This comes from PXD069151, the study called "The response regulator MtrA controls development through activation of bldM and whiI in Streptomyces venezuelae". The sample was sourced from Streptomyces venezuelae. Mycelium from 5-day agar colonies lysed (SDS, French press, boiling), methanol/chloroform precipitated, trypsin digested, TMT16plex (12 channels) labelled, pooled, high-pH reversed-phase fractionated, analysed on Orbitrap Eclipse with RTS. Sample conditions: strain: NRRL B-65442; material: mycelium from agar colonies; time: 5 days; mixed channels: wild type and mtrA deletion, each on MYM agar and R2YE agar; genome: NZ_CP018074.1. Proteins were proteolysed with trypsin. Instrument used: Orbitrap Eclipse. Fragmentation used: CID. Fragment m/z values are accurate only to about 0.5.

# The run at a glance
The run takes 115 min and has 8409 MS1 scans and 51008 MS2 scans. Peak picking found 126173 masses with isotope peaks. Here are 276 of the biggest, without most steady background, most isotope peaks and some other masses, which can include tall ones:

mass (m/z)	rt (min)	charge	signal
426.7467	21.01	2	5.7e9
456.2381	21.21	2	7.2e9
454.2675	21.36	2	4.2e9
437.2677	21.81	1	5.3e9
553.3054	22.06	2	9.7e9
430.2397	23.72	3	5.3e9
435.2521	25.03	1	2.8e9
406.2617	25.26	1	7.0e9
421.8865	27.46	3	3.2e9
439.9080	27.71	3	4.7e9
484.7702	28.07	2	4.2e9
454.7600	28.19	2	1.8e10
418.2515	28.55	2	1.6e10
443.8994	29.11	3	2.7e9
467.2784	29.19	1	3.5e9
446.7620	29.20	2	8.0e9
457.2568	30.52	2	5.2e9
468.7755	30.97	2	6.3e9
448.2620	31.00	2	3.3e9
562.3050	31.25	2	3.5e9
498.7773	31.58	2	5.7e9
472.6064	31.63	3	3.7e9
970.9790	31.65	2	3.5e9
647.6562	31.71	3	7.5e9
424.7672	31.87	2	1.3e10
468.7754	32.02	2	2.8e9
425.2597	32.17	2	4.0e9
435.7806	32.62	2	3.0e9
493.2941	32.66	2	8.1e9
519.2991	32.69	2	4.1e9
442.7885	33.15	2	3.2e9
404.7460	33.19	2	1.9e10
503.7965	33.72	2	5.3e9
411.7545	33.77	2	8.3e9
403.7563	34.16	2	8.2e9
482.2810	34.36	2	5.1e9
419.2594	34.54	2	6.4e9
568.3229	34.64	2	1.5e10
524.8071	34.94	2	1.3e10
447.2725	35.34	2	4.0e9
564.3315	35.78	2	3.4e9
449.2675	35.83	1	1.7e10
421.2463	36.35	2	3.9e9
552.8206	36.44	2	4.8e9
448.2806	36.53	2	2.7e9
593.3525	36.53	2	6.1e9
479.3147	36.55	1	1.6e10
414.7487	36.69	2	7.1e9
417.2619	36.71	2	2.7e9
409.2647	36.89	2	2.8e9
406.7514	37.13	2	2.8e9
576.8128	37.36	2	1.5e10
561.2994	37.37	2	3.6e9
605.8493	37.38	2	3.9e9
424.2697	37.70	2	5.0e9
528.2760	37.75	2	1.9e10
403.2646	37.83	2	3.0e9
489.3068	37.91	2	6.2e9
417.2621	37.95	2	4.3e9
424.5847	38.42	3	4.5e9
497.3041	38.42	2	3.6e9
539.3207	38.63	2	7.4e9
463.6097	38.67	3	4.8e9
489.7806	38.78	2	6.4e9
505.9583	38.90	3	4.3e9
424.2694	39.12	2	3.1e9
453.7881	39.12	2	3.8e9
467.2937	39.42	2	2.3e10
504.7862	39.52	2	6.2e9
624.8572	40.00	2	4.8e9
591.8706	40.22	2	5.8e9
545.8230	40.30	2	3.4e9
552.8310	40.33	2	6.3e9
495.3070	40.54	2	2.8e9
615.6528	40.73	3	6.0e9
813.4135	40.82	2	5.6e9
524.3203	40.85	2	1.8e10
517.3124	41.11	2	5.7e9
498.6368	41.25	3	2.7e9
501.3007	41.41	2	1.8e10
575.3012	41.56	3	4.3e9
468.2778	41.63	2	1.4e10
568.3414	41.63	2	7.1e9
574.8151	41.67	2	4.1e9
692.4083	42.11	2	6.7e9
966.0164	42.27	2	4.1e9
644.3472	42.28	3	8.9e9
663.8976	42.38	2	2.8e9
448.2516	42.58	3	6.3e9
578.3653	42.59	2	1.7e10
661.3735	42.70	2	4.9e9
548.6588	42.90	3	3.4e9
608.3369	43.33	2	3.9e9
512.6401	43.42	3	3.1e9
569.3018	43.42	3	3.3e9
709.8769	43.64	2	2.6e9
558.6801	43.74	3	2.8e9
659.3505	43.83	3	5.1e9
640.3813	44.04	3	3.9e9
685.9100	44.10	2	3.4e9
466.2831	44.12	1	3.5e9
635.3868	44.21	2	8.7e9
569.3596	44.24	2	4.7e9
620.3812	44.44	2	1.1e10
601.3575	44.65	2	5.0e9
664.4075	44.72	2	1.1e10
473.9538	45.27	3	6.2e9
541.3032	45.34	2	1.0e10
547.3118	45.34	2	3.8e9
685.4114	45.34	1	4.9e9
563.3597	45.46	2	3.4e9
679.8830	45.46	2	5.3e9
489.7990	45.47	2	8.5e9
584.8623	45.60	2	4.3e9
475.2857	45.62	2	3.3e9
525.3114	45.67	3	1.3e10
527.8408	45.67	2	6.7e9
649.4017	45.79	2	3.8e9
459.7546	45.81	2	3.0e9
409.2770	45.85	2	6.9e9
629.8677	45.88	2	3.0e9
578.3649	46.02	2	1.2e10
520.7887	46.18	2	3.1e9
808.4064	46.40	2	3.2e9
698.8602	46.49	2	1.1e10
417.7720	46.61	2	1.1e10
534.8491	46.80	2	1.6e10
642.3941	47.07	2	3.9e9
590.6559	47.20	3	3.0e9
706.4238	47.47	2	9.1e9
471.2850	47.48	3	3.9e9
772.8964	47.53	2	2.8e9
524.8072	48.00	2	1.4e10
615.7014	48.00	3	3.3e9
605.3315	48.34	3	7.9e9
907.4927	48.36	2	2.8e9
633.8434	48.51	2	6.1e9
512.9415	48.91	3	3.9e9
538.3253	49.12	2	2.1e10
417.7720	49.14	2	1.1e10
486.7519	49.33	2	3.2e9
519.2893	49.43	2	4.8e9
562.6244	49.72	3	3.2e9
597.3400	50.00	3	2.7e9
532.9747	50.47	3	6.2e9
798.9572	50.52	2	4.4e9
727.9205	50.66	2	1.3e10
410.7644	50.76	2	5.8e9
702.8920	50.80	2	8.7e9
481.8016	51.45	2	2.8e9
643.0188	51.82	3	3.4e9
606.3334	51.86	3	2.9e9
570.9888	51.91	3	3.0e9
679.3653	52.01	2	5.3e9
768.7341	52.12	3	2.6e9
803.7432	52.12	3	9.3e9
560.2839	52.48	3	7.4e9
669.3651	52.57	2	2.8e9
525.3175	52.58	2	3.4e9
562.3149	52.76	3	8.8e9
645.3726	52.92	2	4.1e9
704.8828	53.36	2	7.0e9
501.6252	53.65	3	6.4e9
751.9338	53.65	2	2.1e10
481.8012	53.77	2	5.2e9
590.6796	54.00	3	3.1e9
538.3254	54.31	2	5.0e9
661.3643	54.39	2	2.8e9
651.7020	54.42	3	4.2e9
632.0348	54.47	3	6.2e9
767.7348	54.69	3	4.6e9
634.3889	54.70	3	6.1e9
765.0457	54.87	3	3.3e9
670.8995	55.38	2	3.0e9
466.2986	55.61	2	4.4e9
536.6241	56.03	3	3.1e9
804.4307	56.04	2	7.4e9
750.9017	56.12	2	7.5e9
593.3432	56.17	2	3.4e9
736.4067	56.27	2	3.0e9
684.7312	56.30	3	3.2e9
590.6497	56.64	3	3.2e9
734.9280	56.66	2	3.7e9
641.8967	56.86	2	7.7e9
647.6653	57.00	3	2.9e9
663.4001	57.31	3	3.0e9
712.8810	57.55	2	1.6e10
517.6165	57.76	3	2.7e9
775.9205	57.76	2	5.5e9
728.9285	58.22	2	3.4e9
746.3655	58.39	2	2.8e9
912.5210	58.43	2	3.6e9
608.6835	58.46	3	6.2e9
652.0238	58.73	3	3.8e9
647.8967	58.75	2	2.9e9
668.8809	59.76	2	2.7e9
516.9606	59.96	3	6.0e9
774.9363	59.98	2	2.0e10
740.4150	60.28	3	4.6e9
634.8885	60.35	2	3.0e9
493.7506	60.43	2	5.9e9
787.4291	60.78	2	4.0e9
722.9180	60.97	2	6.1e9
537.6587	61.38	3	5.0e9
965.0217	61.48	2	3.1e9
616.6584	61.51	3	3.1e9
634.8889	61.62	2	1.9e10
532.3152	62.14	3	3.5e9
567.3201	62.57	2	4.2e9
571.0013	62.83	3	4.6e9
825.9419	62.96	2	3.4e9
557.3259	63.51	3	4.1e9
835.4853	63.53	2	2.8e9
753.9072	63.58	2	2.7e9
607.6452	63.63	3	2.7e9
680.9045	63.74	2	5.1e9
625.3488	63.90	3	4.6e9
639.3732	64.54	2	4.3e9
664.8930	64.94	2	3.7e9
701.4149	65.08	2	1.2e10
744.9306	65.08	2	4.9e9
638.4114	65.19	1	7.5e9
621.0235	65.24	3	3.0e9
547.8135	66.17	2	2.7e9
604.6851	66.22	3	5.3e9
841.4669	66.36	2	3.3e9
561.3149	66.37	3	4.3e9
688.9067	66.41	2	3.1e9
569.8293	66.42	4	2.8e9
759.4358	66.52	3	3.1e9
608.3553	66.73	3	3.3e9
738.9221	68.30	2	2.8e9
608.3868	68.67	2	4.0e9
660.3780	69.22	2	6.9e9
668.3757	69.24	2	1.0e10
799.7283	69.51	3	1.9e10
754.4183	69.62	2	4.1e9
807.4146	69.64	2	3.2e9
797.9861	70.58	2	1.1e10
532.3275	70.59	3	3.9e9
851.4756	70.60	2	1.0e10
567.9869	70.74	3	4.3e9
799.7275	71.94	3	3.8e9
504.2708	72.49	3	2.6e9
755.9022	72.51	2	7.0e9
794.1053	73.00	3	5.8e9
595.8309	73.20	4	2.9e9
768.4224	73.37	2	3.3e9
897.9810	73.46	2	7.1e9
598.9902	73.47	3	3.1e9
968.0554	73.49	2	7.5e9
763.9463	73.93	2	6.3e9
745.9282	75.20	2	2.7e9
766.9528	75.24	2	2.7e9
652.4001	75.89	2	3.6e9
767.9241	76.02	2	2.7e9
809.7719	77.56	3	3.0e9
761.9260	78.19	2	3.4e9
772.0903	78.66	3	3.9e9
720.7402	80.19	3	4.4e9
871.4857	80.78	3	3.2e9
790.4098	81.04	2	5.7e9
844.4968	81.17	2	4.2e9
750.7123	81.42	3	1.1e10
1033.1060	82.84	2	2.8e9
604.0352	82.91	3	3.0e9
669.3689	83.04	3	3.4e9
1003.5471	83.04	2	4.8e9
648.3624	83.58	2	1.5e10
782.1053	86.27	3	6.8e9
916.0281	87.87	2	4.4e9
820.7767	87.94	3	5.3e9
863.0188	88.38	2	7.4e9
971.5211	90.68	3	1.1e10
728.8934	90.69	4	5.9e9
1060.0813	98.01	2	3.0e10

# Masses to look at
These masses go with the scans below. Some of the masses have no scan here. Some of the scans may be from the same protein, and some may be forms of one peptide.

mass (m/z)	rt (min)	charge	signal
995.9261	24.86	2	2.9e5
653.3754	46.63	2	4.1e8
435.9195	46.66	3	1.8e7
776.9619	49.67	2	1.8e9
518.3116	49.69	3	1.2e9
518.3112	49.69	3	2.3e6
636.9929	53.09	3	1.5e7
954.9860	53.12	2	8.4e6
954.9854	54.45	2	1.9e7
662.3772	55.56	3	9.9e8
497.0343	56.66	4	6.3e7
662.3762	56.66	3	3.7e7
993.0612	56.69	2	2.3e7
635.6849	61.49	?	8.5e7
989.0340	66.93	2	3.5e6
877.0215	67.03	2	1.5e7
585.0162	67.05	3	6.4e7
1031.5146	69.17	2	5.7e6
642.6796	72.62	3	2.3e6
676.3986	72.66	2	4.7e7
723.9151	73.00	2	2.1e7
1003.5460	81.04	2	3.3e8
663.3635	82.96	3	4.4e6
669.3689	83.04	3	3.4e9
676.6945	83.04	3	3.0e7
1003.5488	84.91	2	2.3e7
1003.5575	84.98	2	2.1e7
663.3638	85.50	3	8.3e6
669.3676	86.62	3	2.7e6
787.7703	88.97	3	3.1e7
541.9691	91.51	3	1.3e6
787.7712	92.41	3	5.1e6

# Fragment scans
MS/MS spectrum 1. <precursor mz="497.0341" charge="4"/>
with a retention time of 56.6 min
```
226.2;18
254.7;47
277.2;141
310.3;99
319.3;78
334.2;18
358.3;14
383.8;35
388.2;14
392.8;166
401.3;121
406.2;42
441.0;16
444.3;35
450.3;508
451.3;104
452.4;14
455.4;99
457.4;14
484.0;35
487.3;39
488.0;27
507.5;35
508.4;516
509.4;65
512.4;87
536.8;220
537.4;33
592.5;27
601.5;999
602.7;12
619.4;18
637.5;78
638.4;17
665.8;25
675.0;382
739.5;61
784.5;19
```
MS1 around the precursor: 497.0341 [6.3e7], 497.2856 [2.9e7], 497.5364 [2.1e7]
Best hit: [+304.2071]-DGK[+304.2071]YEFEGK[+304.2071]
Assignment confidence: very high
Marked peaks:
- 601.5: b5++
- 508.4: y2
- 675.0: b6++
- 536.8: b4++
- 392.8: y4++
- 455.4: b3++
- 637.5: y3
- 319.3: y3++
- 509.4: y2 M+1
- 739.5: b7++
- 254.7: y2++
- 383.8: y4-H2O++
- 592.5: b5-H2O++
- 784.5: y4
- 638.4: y3 M+1

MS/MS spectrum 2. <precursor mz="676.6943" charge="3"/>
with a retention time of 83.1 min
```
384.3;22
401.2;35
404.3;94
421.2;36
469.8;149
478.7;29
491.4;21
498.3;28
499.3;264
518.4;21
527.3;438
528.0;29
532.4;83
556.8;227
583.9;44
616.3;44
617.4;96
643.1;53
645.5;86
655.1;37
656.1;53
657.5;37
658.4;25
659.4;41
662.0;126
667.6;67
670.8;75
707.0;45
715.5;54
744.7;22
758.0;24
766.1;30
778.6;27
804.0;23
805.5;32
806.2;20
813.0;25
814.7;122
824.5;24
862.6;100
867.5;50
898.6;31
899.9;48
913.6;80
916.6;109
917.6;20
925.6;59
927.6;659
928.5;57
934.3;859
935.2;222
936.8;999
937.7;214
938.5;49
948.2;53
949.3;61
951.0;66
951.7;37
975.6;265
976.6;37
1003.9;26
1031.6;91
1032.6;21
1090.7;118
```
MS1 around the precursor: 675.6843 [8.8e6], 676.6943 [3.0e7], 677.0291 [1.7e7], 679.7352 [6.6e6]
Best hit: [+304.2071]-VQLVGDDLFVTNPER with a sodium ion in place of a proton (+21.982 Da); the site is not settled
Assignment confidence: low
Other candidates: [+304.2071]-VQIVGDDLFVTNPER with a sodium ion in place of a proton (+21.982 Da); the site is not settled, low
I/L variants: identical fragment masses.
Marked peaks for the first candidate:
- 927.6: b14++
- 527.3: b7++
- 975.6: y8
- 556.8: y9++
- 814.7: b12++
- 916.6: b6
- 862.6: y7
- 617.4: a3
- 404.3: b1
- 645.5: b3
- 532.4: b2
- 715.5: y6
- 707.0: b10++
- 583.9: b8++
- 616.3: y5
- 976.6: y8 M+1
- 401.2: y3
- 898.6: b6-H2O
- 498.3: y4-NH3
- 813.0: y14++
- 384.3: y3-NH3
- 744.7: b4
- 917.6: b6 M+1

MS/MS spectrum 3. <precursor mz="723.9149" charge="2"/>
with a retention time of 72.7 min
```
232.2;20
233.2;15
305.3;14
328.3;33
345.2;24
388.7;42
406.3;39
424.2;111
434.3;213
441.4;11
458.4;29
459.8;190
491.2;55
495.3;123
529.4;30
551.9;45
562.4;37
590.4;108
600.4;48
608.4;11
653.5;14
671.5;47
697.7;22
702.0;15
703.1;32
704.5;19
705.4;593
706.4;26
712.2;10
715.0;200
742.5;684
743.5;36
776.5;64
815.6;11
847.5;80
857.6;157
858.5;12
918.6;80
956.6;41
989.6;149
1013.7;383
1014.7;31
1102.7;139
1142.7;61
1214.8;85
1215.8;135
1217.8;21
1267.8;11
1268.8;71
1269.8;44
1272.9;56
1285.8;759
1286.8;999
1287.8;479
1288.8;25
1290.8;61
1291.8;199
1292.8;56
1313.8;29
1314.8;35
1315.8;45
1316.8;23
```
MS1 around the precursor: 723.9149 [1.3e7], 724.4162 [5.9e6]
Best hit: [+304.2071]-EGVDAAAAILGR
Assignment confidence: very high
Marked peaks:
- 742.5: y8
- 705.4: b4
- 1013.7: y11
- 434.3: b1
- 715.0: precursor-H2O++
- 857.6: y9
- 989.6: b8
- 1102.7: b9
- 1215.8: b10
- 590.4: b3
- 847.5: b6
- 918.6: b7
- 776.5: b5
- 1272.9: b11
- 491.2: b2
- 600.4: y6
- 671.5: y7
- 956.6: y10
- 406.3: a1
- 562.4: a3
- 743.5: y8 M+1
- 328.3: y3-NH3
- 1014.7: y11 M+1
- 529.4: y5
- 458.4: y4
- 706.4: b4 M+1
- 345.2: y3
- 232.2: y2
- 858.5: y9 M+1
- 441.4: y4-NH3

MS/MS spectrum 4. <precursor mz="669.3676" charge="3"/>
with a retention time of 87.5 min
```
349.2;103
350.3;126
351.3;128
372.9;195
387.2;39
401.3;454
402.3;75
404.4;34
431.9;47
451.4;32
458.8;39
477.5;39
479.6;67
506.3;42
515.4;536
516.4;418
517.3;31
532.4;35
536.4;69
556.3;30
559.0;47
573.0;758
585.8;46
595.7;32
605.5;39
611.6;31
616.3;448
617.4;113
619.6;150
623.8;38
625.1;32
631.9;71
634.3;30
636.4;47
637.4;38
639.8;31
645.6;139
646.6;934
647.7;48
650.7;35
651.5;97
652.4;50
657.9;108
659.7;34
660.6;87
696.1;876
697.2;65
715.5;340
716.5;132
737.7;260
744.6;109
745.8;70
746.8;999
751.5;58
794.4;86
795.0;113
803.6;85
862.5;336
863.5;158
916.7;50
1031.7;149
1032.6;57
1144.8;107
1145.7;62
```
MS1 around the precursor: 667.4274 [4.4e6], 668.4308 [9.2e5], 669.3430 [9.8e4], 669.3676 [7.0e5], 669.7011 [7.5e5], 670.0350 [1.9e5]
Best hit: [+304.2071]-VQIVGDDLFVTNPER
Assignment confidence: moderate
Other candidates: [+304.2071]-VQLVGDDLFVTNPER, very low
I/L variants: identical fragment masses.
Marked peaks for the first candidate:
- 746.8: b11++
- 646.6: b9++
- 696.1: b10++
- 573.0: b8++
- 515.4: y4
- 401.3: y3
- 616.3: y5
- 715.5: y6
- 862.5: y7
- 737.7: b11-H2O++ or y13++
- 372.9: b4++
- 863.5: y7 M+1
- 1031.7: b7
- 645.6: b3
- 716.5: y6 M+1
- 617.4: y5 M+1
- 744.6: b4
- 1144.8: b8
- 803.6: b12++
- 402.3: y3 M+1
- 631.9: y11++
- 1145.7: b8 M+1
- 1032.6: b7 M+1
- 431.9: y7++
- 532.4: b2
- 404.4: b1

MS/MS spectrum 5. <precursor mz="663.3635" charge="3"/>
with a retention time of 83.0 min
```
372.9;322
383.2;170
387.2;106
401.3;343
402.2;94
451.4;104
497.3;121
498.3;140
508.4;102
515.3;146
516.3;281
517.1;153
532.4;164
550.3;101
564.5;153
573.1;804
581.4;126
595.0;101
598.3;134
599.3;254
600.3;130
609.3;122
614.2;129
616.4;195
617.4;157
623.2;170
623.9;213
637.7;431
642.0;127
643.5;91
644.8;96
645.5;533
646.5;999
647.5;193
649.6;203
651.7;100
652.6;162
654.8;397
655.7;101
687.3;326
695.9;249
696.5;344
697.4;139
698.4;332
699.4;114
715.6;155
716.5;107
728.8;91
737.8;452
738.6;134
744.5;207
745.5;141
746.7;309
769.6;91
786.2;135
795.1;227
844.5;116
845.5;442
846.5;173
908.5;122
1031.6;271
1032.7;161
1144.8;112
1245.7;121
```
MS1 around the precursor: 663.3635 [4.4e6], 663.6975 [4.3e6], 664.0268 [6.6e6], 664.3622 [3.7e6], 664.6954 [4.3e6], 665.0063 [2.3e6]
Best hit: not identified

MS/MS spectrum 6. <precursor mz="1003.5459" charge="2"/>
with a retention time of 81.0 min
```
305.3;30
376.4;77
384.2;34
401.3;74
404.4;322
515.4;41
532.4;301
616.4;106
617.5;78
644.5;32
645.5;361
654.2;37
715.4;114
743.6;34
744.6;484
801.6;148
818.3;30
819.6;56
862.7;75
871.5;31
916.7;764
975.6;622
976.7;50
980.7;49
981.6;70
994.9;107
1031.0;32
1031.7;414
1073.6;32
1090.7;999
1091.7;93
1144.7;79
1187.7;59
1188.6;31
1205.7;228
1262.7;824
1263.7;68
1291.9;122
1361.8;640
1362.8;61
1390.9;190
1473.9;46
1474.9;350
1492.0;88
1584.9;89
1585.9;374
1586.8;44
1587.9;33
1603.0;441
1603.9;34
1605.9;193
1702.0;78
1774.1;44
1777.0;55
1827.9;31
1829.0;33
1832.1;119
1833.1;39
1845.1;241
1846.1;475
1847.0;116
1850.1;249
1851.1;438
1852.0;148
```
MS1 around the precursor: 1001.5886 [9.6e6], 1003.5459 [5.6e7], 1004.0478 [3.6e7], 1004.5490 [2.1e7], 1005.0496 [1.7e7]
Best hit: [+304.2071]-VQIVGDDLFVTNPER
Assignment confidence: moderate
Other candidates: [+304.2071]-VQLVGDDLFVTNPER, very low
I/L variants: identical fragment masses.
Marked peaks for the first candidate:
- 1090.7: y9
- 1262.7: y11
- 916.7: b6
- 1361.8: y12
- 975.6: y8
- 744.6: b4
- 1603.0: y14
- 1031.7: b7
- 1585.9: y14-NH3
- 645.5: b3
- 1474.9: y13
- 404.4: b1
- 532.4: b2
- 1205.7: y10
- 1605.9: b12
- 1390.9: b10
- 801.6: b5
- 1291.9: b9
- 1832.1: b14
- 715.4: y6
- 994.9: precursor-H2O++
- 616.4: y5
- 1091.7: y9 M+1
- 1584.9: y14-H2O
- 1492.0: b11
- 1144.7: b8
- 376.4: a1
- 862.7: y7
- 401.3: y3
- 1263.7: y11 M+1
- 1362.8: y12 M+1
- 1187.7: y10-H2O
- 976.7: y8 M+1
- 1473.9: b11-H2O
- 1586.8: y14-NH3 M+1
- 1833.1: b14 M+1
- 384.2: y3-NH3
- 1603.9: y14 M+1
- 1073.6: y9-NH3

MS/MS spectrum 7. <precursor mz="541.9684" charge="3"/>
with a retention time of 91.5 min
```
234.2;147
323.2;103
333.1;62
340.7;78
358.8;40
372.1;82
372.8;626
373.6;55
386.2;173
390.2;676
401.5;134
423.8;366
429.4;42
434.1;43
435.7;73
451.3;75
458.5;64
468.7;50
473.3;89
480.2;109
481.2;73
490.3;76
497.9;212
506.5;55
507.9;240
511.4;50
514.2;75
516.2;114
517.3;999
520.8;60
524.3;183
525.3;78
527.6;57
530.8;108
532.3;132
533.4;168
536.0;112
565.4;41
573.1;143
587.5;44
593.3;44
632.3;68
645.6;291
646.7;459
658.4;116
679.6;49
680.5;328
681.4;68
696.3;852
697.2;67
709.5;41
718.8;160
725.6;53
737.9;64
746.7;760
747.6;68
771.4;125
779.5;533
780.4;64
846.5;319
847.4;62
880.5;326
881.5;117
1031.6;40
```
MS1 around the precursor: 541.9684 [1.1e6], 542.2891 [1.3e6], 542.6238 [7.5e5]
Best hit: [+304.2071]-VQLVGDDLFVTN
Assignment confidence: low
Other candidates: [+304.2071]-VQIVGDDLFVTN, low
I/L variants: identical fragment masses.
Marked peaks for the first candidate:
- 696.3: b10++
- 746.7: b11++
- 372.8: b4++
- 646.7: b9++
- 880.5: y8
- 645.6: b3
- 234.2: y2
- 573.1: b8++
- 401.5: b5++
- 532.3: b2
- 881.5: y8 M+1
- 516.2: b7++
- 536.0: precursor-H2O+++
- 480.2: y4
- 333.1: y3
- 593.3: y5
- 1031.6: b7

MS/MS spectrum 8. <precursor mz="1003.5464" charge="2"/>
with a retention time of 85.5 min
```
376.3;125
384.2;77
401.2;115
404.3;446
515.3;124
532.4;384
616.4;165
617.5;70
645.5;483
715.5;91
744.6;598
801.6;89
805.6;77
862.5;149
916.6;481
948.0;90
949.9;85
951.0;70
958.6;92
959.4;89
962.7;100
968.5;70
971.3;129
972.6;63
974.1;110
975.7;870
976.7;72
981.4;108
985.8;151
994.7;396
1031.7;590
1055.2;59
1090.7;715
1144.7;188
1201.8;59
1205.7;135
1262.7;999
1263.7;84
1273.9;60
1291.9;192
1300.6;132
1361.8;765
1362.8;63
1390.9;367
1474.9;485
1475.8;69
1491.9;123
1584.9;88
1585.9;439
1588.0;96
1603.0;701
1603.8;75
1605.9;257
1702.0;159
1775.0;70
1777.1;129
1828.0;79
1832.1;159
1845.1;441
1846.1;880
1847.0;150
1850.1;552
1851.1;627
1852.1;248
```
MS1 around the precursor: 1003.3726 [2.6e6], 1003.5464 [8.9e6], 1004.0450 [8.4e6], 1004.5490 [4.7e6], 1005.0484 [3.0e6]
Best hit: [+304.2071]-VQIVGDDLFVTNPER
Assignment confidence: moderate
Other candidates: [+304.2071]-VQLVGDDLFVTNPER, very low
I/L variants: identical fragment masses.
Marked peaks for the first candidate:
- 1262.7: y11
- 975.7: y8
- 1361.8: y12
- 1090.7: y9
- 1603.0: y14
- 744.6: b4
- 1031.7: b7
- 1474.9: y13
- 645.5: b3
- 916.6: b6
- 404.3: b1
- 1585.9: y14-NH3
- 994.7: precursor-H2O++
- 532.4: b2
- 1390.9: b10
- 1605.9: b12
- 1291.9: b9
- 1144.7: b8
- 616.4: y5
- 1832.1: b14
- 862.5: y7
- 1205.7: y10
- 376.3: a1
- 515.3: y4
- 1491.9: b11
- 401.2: y3
- 1588.0: b12-H2O
- 958.6: y8-NH3
- 715.5: y6
- 801.6: b5
- 1584.9: y14-H2O
- 1263.7: y11 M+1
- 384.2: y3-NH3
- 1603.8: y14 M+1
- 976.7: y8 M+1
- 1475.8: y13 M+1
- 1362.8: y12 M+1
- 1273.9: b9-H2O

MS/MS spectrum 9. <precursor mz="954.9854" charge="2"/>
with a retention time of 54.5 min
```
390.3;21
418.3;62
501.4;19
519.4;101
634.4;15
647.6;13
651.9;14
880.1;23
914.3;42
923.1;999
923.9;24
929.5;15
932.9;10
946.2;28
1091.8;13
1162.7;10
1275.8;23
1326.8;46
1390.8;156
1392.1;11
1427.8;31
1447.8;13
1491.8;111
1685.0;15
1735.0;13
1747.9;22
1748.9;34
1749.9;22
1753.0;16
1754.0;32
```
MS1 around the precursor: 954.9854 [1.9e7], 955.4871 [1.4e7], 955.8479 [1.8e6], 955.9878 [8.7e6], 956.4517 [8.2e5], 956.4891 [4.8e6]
Best hit: [+304.2071]-ITPAM[+15.9949]EQAIDETNR
Assignment confidence: very high
Marked peaks:
- 1390.8: b10
- 1491.8: y13
- 519.4: y4
- 418.3: b1
- 946.2: precursor-H2O++
- 1275.8: b9
- 390.3: y3
- 634.4: y5
- 929.5: y8-NH3
- 1735.0: b13
- 1162.7: b8

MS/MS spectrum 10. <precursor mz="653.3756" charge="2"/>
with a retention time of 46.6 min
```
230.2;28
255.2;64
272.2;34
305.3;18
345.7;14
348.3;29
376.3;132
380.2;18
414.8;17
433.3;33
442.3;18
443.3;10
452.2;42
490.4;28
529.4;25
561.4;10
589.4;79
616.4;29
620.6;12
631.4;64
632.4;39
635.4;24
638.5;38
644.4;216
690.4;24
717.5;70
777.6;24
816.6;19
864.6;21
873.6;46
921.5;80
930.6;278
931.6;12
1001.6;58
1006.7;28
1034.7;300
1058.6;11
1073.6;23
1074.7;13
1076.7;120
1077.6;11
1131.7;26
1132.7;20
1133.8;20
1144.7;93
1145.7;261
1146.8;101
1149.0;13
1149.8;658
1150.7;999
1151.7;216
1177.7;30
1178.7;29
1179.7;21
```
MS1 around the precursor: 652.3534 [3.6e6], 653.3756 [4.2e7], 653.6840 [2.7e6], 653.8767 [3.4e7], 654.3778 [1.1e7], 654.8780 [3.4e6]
Best hit: [+304.2071]-AGGVTSSGLPR
Assignment confidence: very high
Marked peaks:
- 1034.7: b9
- 930.6: y10
- 644.4: precursor-H2O++
- 376.3: b1
- 921.5: b8
- 589.4: b4
- 717.5: y7
- 255.2: y2-NH3
- 873.6: y9
- 272.2: y2
- 433.3: b2
- 616.4: y6
- 348.3: a1
- 490.4: b3
- 1006.7: a9
- 1131.7: b10
- 529.4: y5
- 777.6: b6
- 690.4: b5
- 864.6: b7
- 1132.7: b10 M+1
- 442.3: y4
- 931.6: y10 M+1

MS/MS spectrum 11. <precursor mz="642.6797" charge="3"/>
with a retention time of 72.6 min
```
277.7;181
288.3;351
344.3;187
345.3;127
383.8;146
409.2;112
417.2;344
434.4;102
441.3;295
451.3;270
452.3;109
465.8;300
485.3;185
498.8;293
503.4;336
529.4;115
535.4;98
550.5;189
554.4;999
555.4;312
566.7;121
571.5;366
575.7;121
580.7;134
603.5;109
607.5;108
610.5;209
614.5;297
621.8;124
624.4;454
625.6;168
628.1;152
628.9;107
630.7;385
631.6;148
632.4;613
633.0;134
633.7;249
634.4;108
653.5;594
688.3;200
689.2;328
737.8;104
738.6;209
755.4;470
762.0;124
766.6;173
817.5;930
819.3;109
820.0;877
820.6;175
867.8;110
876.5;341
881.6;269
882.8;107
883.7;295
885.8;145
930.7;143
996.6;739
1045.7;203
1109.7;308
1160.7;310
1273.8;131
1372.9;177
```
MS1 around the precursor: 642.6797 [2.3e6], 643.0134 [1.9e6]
Best hit: [+304.2071]-PTEGQIDDLVHEIR
Assignment confidence: very high
Marked peaks:
- 554.4: y4
- 817.5: b5
- 820.0: b12++
- 996.6: y8
- 632.4: b3
- 653.5: y5
- 755.4: b11++
- 288.3: y2
- 417.2: y3
- 876.5: b13++
- 503.4: b2
- 1160.7: b8
- 1109.7: y9
- 614.5: b3-H2O
- 441.3: y7++
- 498.8: y8++
- 881.6: y7
- 610.5: y10-H2O++
- 1045.7: b7
- 485.3: b2-H2O
- 1372.9: b10
- 766.6: y6
- 383.8: y6++
- 930.7: b6
- 1273.8: b9

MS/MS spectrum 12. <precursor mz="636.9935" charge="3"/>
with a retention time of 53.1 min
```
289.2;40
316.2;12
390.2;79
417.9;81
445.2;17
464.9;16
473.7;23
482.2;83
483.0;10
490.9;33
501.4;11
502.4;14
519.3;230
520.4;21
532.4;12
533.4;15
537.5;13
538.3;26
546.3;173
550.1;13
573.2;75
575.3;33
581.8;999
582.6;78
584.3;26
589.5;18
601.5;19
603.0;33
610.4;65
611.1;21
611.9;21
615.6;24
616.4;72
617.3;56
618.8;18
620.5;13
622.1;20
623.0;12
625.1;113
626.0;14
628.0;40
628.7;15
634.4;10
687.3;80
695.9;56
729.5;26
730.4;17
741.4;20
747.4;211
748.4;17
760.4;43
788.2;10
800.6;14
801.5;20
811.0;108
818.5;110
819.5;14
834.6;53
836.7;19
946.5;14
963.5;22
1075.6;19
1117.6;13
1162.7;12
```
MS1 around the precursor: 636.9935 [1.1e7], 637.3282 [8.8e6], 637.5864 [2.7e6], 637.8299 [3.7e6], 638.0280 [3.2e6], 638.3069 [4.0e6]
Best hit: [+304.2071]-ITPAM[+15.9949]EQAIDETNR
Assignment confidence: very high
Marked peaks:
- 581.8: b8++
- 519.3: y4
- 747.4: y6
- 546.3: b7++
- 818.5: y7
- 811.0: b12++
- 482.2: b6++
- 417.9: b5++
- 390.2: y3
- 834.6: b5
- 760.4: b11++
- 289.2: y2
- 538.3: y9++
- 729.5: y6-H2O
- 963.5: b6
- 611.9: y10++
- 520.4: y4 M+1
- 1075.6: y9
- 748.4: y6 M+1
- 819.5: y7 M+1

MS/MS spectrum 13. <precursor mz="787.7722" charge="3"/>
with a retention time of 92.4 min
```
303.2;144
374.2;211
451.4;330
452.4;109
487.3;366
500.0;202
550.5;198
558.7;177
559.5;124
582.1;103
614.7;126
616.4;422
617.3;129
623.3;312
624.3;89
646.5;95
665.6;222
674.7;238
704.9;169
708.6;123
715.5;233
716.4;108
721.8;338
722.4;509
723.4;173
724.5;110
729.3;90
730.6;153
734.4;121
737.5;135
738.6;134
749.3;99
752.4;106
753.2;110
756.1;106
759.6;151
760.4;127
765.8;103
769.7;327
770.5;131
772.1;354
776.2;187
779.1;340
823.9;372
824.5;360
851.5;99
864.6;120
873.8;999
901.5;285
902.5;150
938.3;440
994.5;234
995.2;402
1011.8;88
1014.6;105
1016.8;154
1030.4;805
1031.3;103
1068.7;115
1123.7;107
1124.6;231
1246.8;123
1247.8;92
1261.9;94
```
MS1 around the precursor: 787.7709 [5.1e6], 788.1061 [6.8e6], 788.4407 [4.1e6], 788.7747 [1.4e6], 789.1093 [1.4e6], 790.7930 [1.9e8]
Best hit: [+304.2071]-VNQIGSLTETLDAVELAQR
Assignment confidence: very high
Marked peaks:
- 873.8: b14++
- 1030.4: b17++
- 938.3: b15++
- 616.4: y5
- 823.9: b13++
- 487.3: y4
- 451.4: y8++
- 623.3: y11++
- 901.5: y8
- 674.7: b10++
- 994.5: b16++
- 715.5: y6
- 665.6: b10-H2O++
- 374.2: y3
- 759.6: b4
- 902.5: y8 M+1
- 303.2: y2
- 617.3: y5 M+1
- 1246.8: b9
- 864.6: b14-H2O++
- 716.4: y6 M+1
- 1014.6: y9
- 646.5: b3
- 1247.8: b9 M+1

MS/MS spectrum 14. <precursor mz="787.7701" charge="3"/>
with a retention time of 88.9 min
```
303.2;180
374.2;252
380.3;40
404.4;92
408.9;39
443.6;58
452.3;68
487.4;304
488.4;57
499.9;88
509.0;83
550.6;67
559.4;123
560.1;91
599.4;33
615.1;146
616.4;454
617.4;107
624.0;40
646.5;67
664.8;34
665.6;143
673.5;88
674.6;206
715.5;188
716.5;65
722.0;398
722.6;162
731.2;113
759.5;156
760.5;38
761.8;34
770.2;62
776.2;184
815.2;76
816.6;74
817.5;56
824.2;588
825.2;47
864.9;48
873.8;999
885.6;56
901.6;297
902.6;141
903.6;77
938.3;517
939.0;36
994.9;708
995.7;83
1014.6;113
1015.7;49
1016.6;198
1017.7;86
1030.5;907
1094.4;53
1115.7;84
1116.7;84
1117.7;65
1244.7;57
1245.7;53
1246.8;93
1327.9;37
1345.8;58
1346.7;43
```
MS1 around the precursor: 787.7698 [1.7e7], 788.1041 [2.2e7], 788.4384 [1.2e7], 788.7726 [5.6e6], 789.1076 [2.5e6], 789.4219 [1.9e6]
Same precursor as scan 13, but 3 min earlier. Recurring here: scan 13's b17++, y2, y3, y4, y5, y6, y8 and y9.
Best hit: [+304.2071]-VNQIGSLTETLDAVELAQR
Assignment confidence: very high
Marked peaks:
- 873.8: b14++
- 1030.5: b17++
- 994.9: b16++
- 824.2: b13++
- 938.3: b15++
- 616.4: y5
- 722.0: b11-H2O++
- 487.4: y4
- 901.6: y8
- 374.2: y3
- 674.6: b10++
- 1016.6: b7
- 715.5: y6
- 303.2: y2
- 759.5: b4
- 615.1: b9-H2O++
- 665.6: b10-H2O++
- 902.6: y8 M+1
- 559.4: b8++
- 731.2: b11++
- 1014.6: y9
- 617.4: y5 M+1
- 1246.8: b9
- 404.4: b1
- 673.5: y12++
- 1017.7: b7 M+1
- 1115.7: y10
- 509.0: b7++
- 903.6: b6
- 816.6: b5
- 646.5: b3
- 716.5: y6 M+1
- 1345.8: y12
- 1244.7: y11
- 488.4: y4 M+1
- 885.6: b6-H2O
- 1245.7: y11 M+1
- 1015.7: y9 M+1
- 1346.7: y12 M+1
- 624.0: b9++
- 760.5: b4 M+1
- 599.4: y5-NH3

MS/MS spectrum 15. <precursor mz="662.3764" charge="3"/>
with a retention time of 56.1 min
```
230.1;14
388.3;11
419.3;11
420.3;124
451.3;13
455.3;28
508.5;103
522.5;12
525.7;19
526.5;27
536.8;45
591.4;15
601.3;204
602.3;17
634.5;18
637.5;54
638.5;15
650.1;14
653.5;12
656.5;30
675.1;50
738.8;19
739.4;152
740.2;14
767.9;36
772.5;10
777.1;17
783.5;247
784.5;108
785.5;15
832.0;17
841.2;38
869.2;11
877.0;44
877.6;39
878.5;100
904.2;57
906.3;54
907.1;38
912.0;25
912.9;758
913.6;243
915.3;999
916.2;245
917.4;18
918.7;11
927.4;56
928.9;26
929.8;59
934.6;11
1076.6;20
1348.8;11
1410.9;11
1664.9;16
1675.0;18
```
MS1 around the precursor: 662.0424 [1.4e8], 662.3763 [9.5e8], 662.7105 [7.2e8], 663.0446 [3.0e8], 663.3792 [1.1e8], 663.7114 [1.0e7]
Same neutral mass as scan 1, at another charge. Shared peaks include that scan's b3++, b4++, b5++, b6++, b7++, y2 and y3.
Best hit: [+304.2071]-DGK[+304.2071]YEFEGK[+304.2071]
Assignment confidence: very high
Marked peaks:
- 783.5: y8++
- 913.6: y5
- 601.3: b5++
- 739.4: b7++
- 420.3: b1
- 508.5: y2
- 637.5: y3
- 675.1: b6++
- 536.8: b4++
- 767.9: b8++
- 656.5: precursor-H2O+++
- 455.3: b3++
- 1076.6: y6
- 638.5: y3 M+1
- 1348.8: b6

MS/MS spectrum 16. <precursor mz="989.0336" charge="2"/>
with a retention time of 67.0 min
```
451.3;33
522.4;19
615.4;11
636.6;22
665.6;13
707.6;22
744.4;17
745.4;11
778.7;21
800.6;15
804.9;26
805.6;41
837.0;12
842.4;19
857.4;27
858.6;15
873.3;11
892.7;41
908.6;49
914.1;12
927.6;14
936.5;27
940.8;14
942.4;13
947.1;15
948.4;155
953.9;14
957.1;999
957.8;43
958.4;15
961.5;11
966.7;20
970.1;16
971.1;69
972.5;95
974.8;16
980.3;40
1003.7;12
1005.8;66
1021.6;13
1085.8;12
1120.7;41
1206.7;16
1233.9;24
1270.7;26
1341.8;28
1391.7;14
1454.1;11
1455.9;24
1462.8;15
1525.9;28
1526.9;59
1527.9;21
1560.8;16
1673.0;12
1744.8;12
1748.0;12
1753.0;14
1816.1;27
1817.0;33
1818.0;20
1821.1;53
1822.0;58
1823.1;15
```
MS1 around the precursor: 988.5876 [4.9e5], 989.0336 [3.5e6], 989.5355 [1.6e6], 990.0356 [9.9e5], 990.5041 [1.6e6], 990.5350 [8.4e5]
Best hit: [+304.2071]-M[+15.9949]YEIDLNAANAK[+304.2071]
Assignment confidence: very high
Marked peaks:
- 972.5: b5
- 1005.8: y7
- 1526.9: b11
- 1120.7: y8
- 892.7: y6
- 980.3: precursor-H2O++
- 451.3: y1
- 1525.9: y11
- 1341.8: b9
- 857.4: b4
- 1270.7: b8
- 1455.9: b10
- 1233.9: y9
- 636.6: y3
- 707.6: y4
- 1527.9: b11 M+1
- 778.7: y5
- 858.6: b4 M+1

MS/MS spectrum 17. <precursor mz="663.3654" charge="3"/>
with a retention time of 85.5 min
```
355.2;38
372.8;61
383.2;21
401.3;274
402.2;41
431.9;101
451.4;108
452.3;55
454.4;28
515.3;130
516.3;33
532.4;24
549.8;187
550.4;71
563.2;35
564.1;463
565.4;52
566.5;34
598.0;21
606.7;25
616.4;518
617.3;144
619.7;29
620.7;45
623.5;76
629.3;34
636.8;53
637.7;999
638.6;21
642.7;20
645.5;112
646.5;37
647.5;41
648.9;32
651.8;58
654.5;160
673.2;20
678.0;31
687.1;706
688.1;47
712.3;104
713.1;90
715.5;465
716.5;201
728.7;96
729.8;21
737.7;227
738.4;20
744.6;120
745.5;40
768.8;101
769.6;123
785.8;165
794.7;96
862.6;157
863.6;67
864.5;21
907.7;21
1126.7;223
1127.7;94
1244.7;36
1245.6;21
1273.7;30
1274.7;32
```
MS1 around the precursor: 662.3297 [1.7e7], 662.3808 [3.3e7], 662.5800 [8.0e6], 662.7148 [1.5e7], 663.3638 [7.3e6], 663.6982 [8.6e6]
Best hit: [+304.2071]-VQLVGDD[-18.0106]LFVTNPER
Assignment confidence: very low
Other candidates: [+304.2071]-VQLVGD[-18.0106]DLFVTNPER, very low; [+304.2071]-VQIVGD[-18.0106]DLFVTNPER, very low
Marked peaks for the first candidate:
- 637.7: b9++
- 687.1: b10++
- 616.4: y5
- 715.5: y6
- 564.1: b8++
- 401.3: y3
- 737.7: b11++
- 1126.7: b8
- 716.5: y6 M+1
- 785.8: b12-H2O++
- 862.6: y7
- 617.3: y5 M+1
- 515.3: y4
- 744.6: b4
- 645.5: b3
- 431.9: y7++
- 728.7: b11-H2O++ or y13++
- 794.7: b12++
- 1127.7: b8 M+1
- 863.6: y7 M+1
- 402.2: y3 M+1
- 745.5: b4 M+1
- 646.5: b3 M+1
- 1244.7: y11
- 516.3: y4 M+1
- 678.0: b10-H2O++
- 1273.7: b9
- 532.4: b2
- 907.7: b14++
- 383.2: y3-H2O
- 1245.6: y11 M+1

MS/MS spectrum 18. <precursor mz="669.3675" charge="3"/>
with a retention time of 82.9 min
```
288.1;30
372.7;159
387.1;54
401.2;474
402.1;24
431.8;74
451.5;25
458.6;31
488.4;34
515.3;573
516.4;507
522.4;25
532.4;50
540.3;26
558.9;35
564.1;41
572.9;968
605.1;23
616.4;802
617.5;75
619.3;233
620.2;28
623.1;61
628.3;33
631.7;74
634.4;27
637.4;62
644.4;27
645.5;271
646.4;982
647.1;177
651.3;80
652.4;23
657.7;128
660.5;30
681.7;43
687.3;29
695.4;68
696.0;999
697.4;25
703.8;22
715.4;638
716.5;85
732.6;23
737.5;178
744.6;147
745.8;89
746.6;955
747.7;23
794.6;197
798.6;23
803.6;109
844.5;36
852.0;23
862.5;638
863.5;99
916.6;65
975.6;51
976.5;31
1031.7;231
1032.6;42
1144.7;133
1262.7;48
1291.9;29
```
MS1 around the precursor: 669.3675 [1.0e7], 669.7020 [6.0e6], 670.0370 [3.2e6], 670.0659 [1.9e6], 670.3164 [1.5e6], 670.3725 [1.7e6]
Best hit: [+304.2071]-VQIVGDDLFVTNPER
Assignment confidence: moderate
Other candidates: [+304.2071]-VQLVGDDLFVTNPER, very low
I/L variants: identical fragment masses.
Marked peaks for the first candidate:
- 696.0: b10++
- 646.4: b9++
- 572.9: b8++
- 746.6: b11++
- 616.4: y5
- 715.4: y6
- 862.5: y7
- 515.3: y4
- 401.2: y3
- 645.5: b3
- 1031.7: b7
- 794.6: b12-H2O++
- 737.5: b11-H2O++
- 744.6: b4
- 1144.7: b8
- 803.6: b12++
- 863.5: y7 M+1
- 716.5: y6 M+1
- 431.8: y7++
- 916.6: b6
- 637.4: b9-H2O++
- 975.6: y8
- 532.4: b2
- 1262.7: y11
- 1032.6: b7 M+1
- 844.5: y7-H2O
- 488.4: y8++
- 976.5: y8 M+1
- 1291.9: b9
- 697.4: y6-H2O
- 402.1: y3 M+1
- 852.0: b13++

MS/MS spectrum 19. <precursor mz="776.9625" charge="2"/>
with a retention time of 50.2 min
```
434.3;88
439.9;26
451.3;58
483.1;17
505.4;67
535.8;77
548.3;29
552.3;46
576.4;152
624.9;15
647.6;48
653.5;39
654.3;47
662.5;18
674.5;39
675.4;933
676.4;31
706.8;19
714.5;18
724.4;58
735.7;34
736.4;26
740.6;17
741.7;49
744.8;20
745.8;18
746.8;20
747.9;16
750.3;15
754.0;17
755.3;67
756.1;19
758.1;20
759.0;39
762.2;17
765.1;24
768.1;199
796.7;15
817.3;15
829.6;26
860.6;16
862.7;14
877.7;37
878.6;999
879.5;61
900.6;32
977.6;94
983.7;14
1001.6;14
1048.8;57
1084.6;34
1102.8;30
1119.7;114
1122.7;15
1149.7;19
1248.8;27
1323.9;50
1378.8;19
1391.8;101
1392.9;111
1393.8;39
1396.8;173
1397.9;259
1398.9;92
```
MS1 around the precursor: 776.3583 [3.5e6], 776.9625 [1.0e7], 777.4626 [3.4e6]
Best hit: [+304.2071]-EAAVPGATTK[+304.2071]
Assignment confidence: very high
Marked peaks:
- 878.6: y6
- 675.4: b4
- 768.1: precursor-H2O++
- 576.4: b3
- 1119.7: y9
- 977.6: y7
- 434.3: b1
- 505.4: b2
- 879.5: y6 M+1
- 724.4: y4
- 451.3: y1
- 1048.8: y8
- 647.6: a4
- 552.3: y2
- 653.5: y3
- 1084.6: b9-H2O
- 900.6: b7
- 676.4: b4 M+1
- 548.3: a3
- 439.9: y6++
- 829.6: b6
- 1001.6: b8

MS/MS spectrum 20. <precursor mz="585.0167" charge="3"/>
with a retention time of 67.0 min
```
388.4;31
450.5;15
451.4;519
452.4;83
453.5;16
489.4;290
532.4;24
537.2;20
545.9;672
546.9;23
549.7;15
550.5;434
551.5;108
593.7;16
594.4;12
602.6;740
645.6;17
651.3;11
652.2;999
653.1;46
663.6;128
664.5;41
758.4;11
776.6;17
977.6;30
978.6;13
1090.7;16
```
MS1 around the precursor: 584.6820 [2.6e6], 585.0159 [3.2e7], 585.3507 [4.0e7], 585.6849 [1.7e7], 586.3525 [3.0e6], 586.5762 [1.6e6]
Best hit: [+304.2071]-EEGTANALLVK[+304.2071]
Assignment confidence: high
Marked peaks:
- 652.2: b10++
- 602.6: b9++
- 545.9: b8++
- 451.4: y1
- 550.5: y2
- 489.4: b7++
- 663.6: y3
- 551.5: y2 M+1
- 452.4: y1 M+1
- 664.5: y3 M+1
- 977.6: b7
- 532.4: y2-H2O
- 776.6: y4
- 1090.7: b8
- 978.6: b7 M+1

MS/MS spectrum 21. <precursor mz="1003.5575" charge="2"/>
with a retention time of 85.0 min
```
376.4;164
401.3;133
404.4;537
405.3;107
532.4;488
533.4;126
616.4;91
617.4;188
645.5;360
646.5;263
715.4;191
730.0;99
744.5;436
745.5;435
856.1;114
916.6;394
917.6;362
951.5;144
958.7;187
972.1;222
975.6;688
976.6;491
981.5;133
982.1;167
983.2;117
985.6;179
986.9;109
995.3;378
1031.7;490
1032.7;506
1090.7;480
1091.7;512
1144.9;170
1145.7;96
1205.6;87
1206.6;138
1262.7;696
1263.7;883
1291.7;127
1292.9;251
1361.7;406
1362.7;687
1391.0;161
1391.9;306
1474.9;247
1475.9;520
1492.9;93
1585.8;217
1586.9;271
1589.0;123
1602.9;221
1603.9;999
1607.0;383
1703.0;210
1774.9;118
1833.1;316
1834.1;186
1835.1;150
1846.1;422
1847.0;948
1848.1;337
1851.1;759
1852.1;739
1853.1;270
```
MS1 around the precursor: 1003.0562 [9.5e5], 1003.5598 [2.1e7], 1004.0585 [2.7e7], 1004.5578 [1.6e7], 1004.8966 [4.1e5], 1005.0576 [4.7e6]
Best hit: [+304.2071]-VQIVGDDLFVTNPER
Assignment confidence: low
Other candidates: [+304.2071]-VQLVGDDLFVTNPER, low
I/L variants: identical fragment masses.
Marked peaks for the first candidate:
- 1262.7: y11
- 975.6: y8
- 404.4: b1
- 976.6: y8 M+1
- 1031.7: b7
- 532.4: b2
- 1090.7: y9
- 744.5: b4
- 1361.7: y12
- 916.6: b6
- 645.5: b3
- 1474.9: b11-NH3 or y13
- 1602.9: y14
- 1585.8: y14-NH3
- 1703.0: b13
- 715.4: y6
- 617.4: a3
- 376.4: a1
- 1391.0: b10
- 401.3: y3
- 1291.7: b9
- 533.4: b2 M+1
- 1589.0: b12-NH3
- 405.3: b1 M+1
- 616.4: y5
- 1205.6: y10

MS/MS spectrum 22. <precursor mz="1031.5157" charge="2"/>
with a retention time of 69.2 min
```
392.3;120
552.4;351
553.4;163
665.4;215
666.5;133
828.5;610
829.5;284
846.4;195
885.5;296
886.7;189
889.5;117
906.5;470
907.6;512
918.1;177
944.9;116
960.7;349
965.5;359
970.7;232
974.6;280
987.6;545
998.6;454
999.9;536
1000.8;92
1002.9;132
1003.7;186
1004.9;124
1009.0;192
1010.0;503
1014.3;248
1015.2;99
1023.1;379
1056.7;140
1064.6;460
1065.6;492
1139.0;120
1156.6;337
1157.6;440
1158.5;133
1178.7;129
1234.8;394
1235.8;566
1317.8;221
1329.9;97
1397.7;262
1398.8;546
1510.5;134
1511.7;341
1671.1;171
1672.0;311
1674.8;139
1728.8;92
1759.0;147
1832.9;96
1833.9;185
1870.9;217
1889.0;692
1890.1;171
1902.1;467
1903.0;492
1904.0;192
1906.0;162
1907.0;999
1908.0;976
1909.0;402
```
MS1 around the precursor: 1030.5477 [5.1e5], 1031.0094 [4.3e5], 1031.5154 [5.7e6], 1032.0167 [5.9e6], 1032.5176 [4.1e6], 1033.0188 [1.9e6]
Best hit: [+304.2071]-SC[+57.0215]IYGLGTPQEYVDR
Assignment confidence: very high
Marked peaks:
- 828.5: b4
- 1235.8: b9-H2O
- 906.5: y7
- 1064.6: y9
- 998.6: b6
- 1234.8: y11
- 552.4: y4 or b2
- 1156.6: b8
- 885.5: b5
- 829.5: b4 M+1
- 1397.7: y12
- 970.7: a6
- 1870.9: b14-NH3
- 665.4: b3
- 1671.1: y14
- 392.3: b1
- 889.5: y7-NH3

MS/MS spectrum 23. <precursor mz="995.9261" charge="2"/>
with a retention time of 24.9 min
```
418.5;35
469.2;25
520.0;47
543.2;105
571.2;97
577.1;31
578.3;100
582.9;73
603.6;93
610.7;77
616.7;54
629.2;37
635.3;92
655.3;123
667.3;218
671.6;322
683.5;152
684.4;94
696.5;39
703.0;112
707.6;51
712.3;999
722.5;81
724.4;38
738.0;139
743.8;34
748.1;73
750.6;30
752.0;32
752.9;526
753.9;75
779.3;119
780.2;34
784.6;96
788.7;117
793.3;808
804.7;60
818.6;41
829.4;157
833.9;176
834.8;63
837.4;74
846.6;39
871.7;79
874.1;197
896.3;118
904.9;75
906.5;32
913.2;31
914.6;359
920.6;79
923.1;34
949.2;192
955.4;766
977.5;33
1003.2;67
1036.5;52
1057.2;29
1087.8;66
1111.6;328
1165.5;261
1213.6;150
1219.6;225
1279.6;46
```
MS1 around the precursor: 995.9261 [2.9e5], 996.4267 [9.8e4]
Best hit: no peptide assigned

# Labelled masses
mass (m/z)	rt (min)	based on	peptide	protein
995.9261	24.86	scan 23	unassigned	-
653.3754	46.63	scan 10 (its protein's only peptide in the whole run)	[+304.2071]-AGGVTSSGLPR	histidine kinase (A0A5P2APW1) (rests on one peptide)
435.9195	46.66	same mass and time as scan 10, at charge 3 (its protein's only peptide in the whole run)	[+304.2071]-AGGVTSSGLPR	histidine kinase (A0A5P2APW1) (rests on one peptide)
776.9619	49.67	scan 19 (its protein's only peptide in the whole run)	[+304.2071]-EAAVPGATTK[+304.2071]	map (rests on one peptide)
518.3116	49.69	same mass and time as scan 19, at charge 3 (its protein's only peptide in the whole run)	[+304.2071]-EAAVPGATTK[+304.2071]	map (rests on one peptide)
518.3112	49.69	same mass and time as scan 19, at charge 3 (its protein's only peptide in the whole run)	[+304.2071]-EAAVPGATTK[+304.2071]	map (rests on one peptide)
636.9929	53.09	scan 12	[+304.2071]-ITPAM[+15.9949]EQAIDETNR	uvrB
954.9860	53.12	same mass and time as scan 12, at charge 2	[+304.2071]-ITPAM[+15.9949]EQAIDETNR	uvrB
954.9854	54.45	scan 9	[+304.2071]-ITPAM[+15.9949]EQAIDETNR	uvrB
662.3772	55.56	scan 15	[+304.2071]-DGK[+304.2071]YEFEGK[+304.2071]	eno
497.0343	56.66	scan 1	[+304.2071]-DGK[+304.2071]YEFEGK[+304.2071]	eno
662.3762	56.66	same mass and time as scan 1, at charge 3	[+304.2071]-DGK[+304.2071]YEFEGK[+304.2071]	eno
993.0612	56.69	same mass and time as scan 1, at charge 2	[+304.2071]-DGK[+304.2071]YEFEGK[+304.2071]	eno
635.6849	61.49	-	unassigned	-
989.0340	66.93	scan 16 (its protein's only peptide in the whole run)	[+304.2071]-M[+15.9949]YEIDLNAANAK[+304.2071]	Lsr2 family protein (A0A5P2AS27) (rests on one peptide)
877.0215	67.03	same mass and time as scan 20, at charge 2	[+304.2071]-EEGTANALLVK[+304.2071]	eno
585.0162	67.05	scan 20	[+304.2071]-EEGTANALLVK[+304.2071]	eno
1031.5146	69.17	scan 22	[+304.2071]-SC[+57.0215]IYGLGTPQEYVDR	uvrB
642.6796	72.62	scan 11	[+304.2071]-PTEGQIDDLVHEIR	uvrB
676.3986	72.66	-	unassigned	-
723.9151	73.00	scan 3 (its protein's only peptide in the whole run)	[+304.2071]-EGVDAAAAILGR	Potassium transporter TrkA (A0A5P2ALZ5) (rests on one peptide)
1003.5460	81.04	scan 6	[+304.2071]-VQIVGDDLFVTNPER (I or L uncertain)	eno
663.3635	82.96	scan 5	unassigned	-
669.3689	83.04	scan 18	[+304.2071]-VQIVGDDLFVTNPER (I or L uncertain)	eno
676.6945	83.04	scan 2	[+304.2071]-VQLVGDDLFVTNPER plus a sodium ion in place of a proton (+21.982 Da), site not determined (I or L uncertain)	eno
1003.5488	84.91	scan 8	[+304.2071]-VQIVGDDLFVTNPER (I or L uncertain)	eno
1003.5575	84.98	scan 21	[+304.2071]-VQIVGDDLFVTNPER (I or L uncertain)	eno
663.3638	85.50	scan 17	[+304.2071]-VQLVGDD[-18.0106]LFVTNPER (site uncertain)	eno
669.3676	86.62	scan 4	[+304.2071]-VQIVGDDLFVTNPER (I or L uncertain)	eno
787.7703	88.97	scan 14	[+304.2071]-VNQIGSLTETLDAVELAQR	eno
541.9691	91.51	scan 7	[+304.2071]-VQLVGDDLFVTN (I or L uncertain)	eno
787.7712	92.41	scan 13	[+304.2071]-VNQIGSLTETLDAVELAQR	eno

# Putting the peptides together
- Scans 1, 2, 4, 6, 7, 8, 13, 14, 15, 17, 18, 20 and 21: 6 peptides of Enolase (eno, A0A5P2AUT9). These scans cover residues 253-261, 307-321 and 327-356 of its 428 residues.
- Scans 9, 11, 12 and 22: 3 peptides of UvrABC system protein B (uvrB, A0A5P2B3D4). These scans cover residues 152-166, 434-447 and 564-577 of its 715 residues.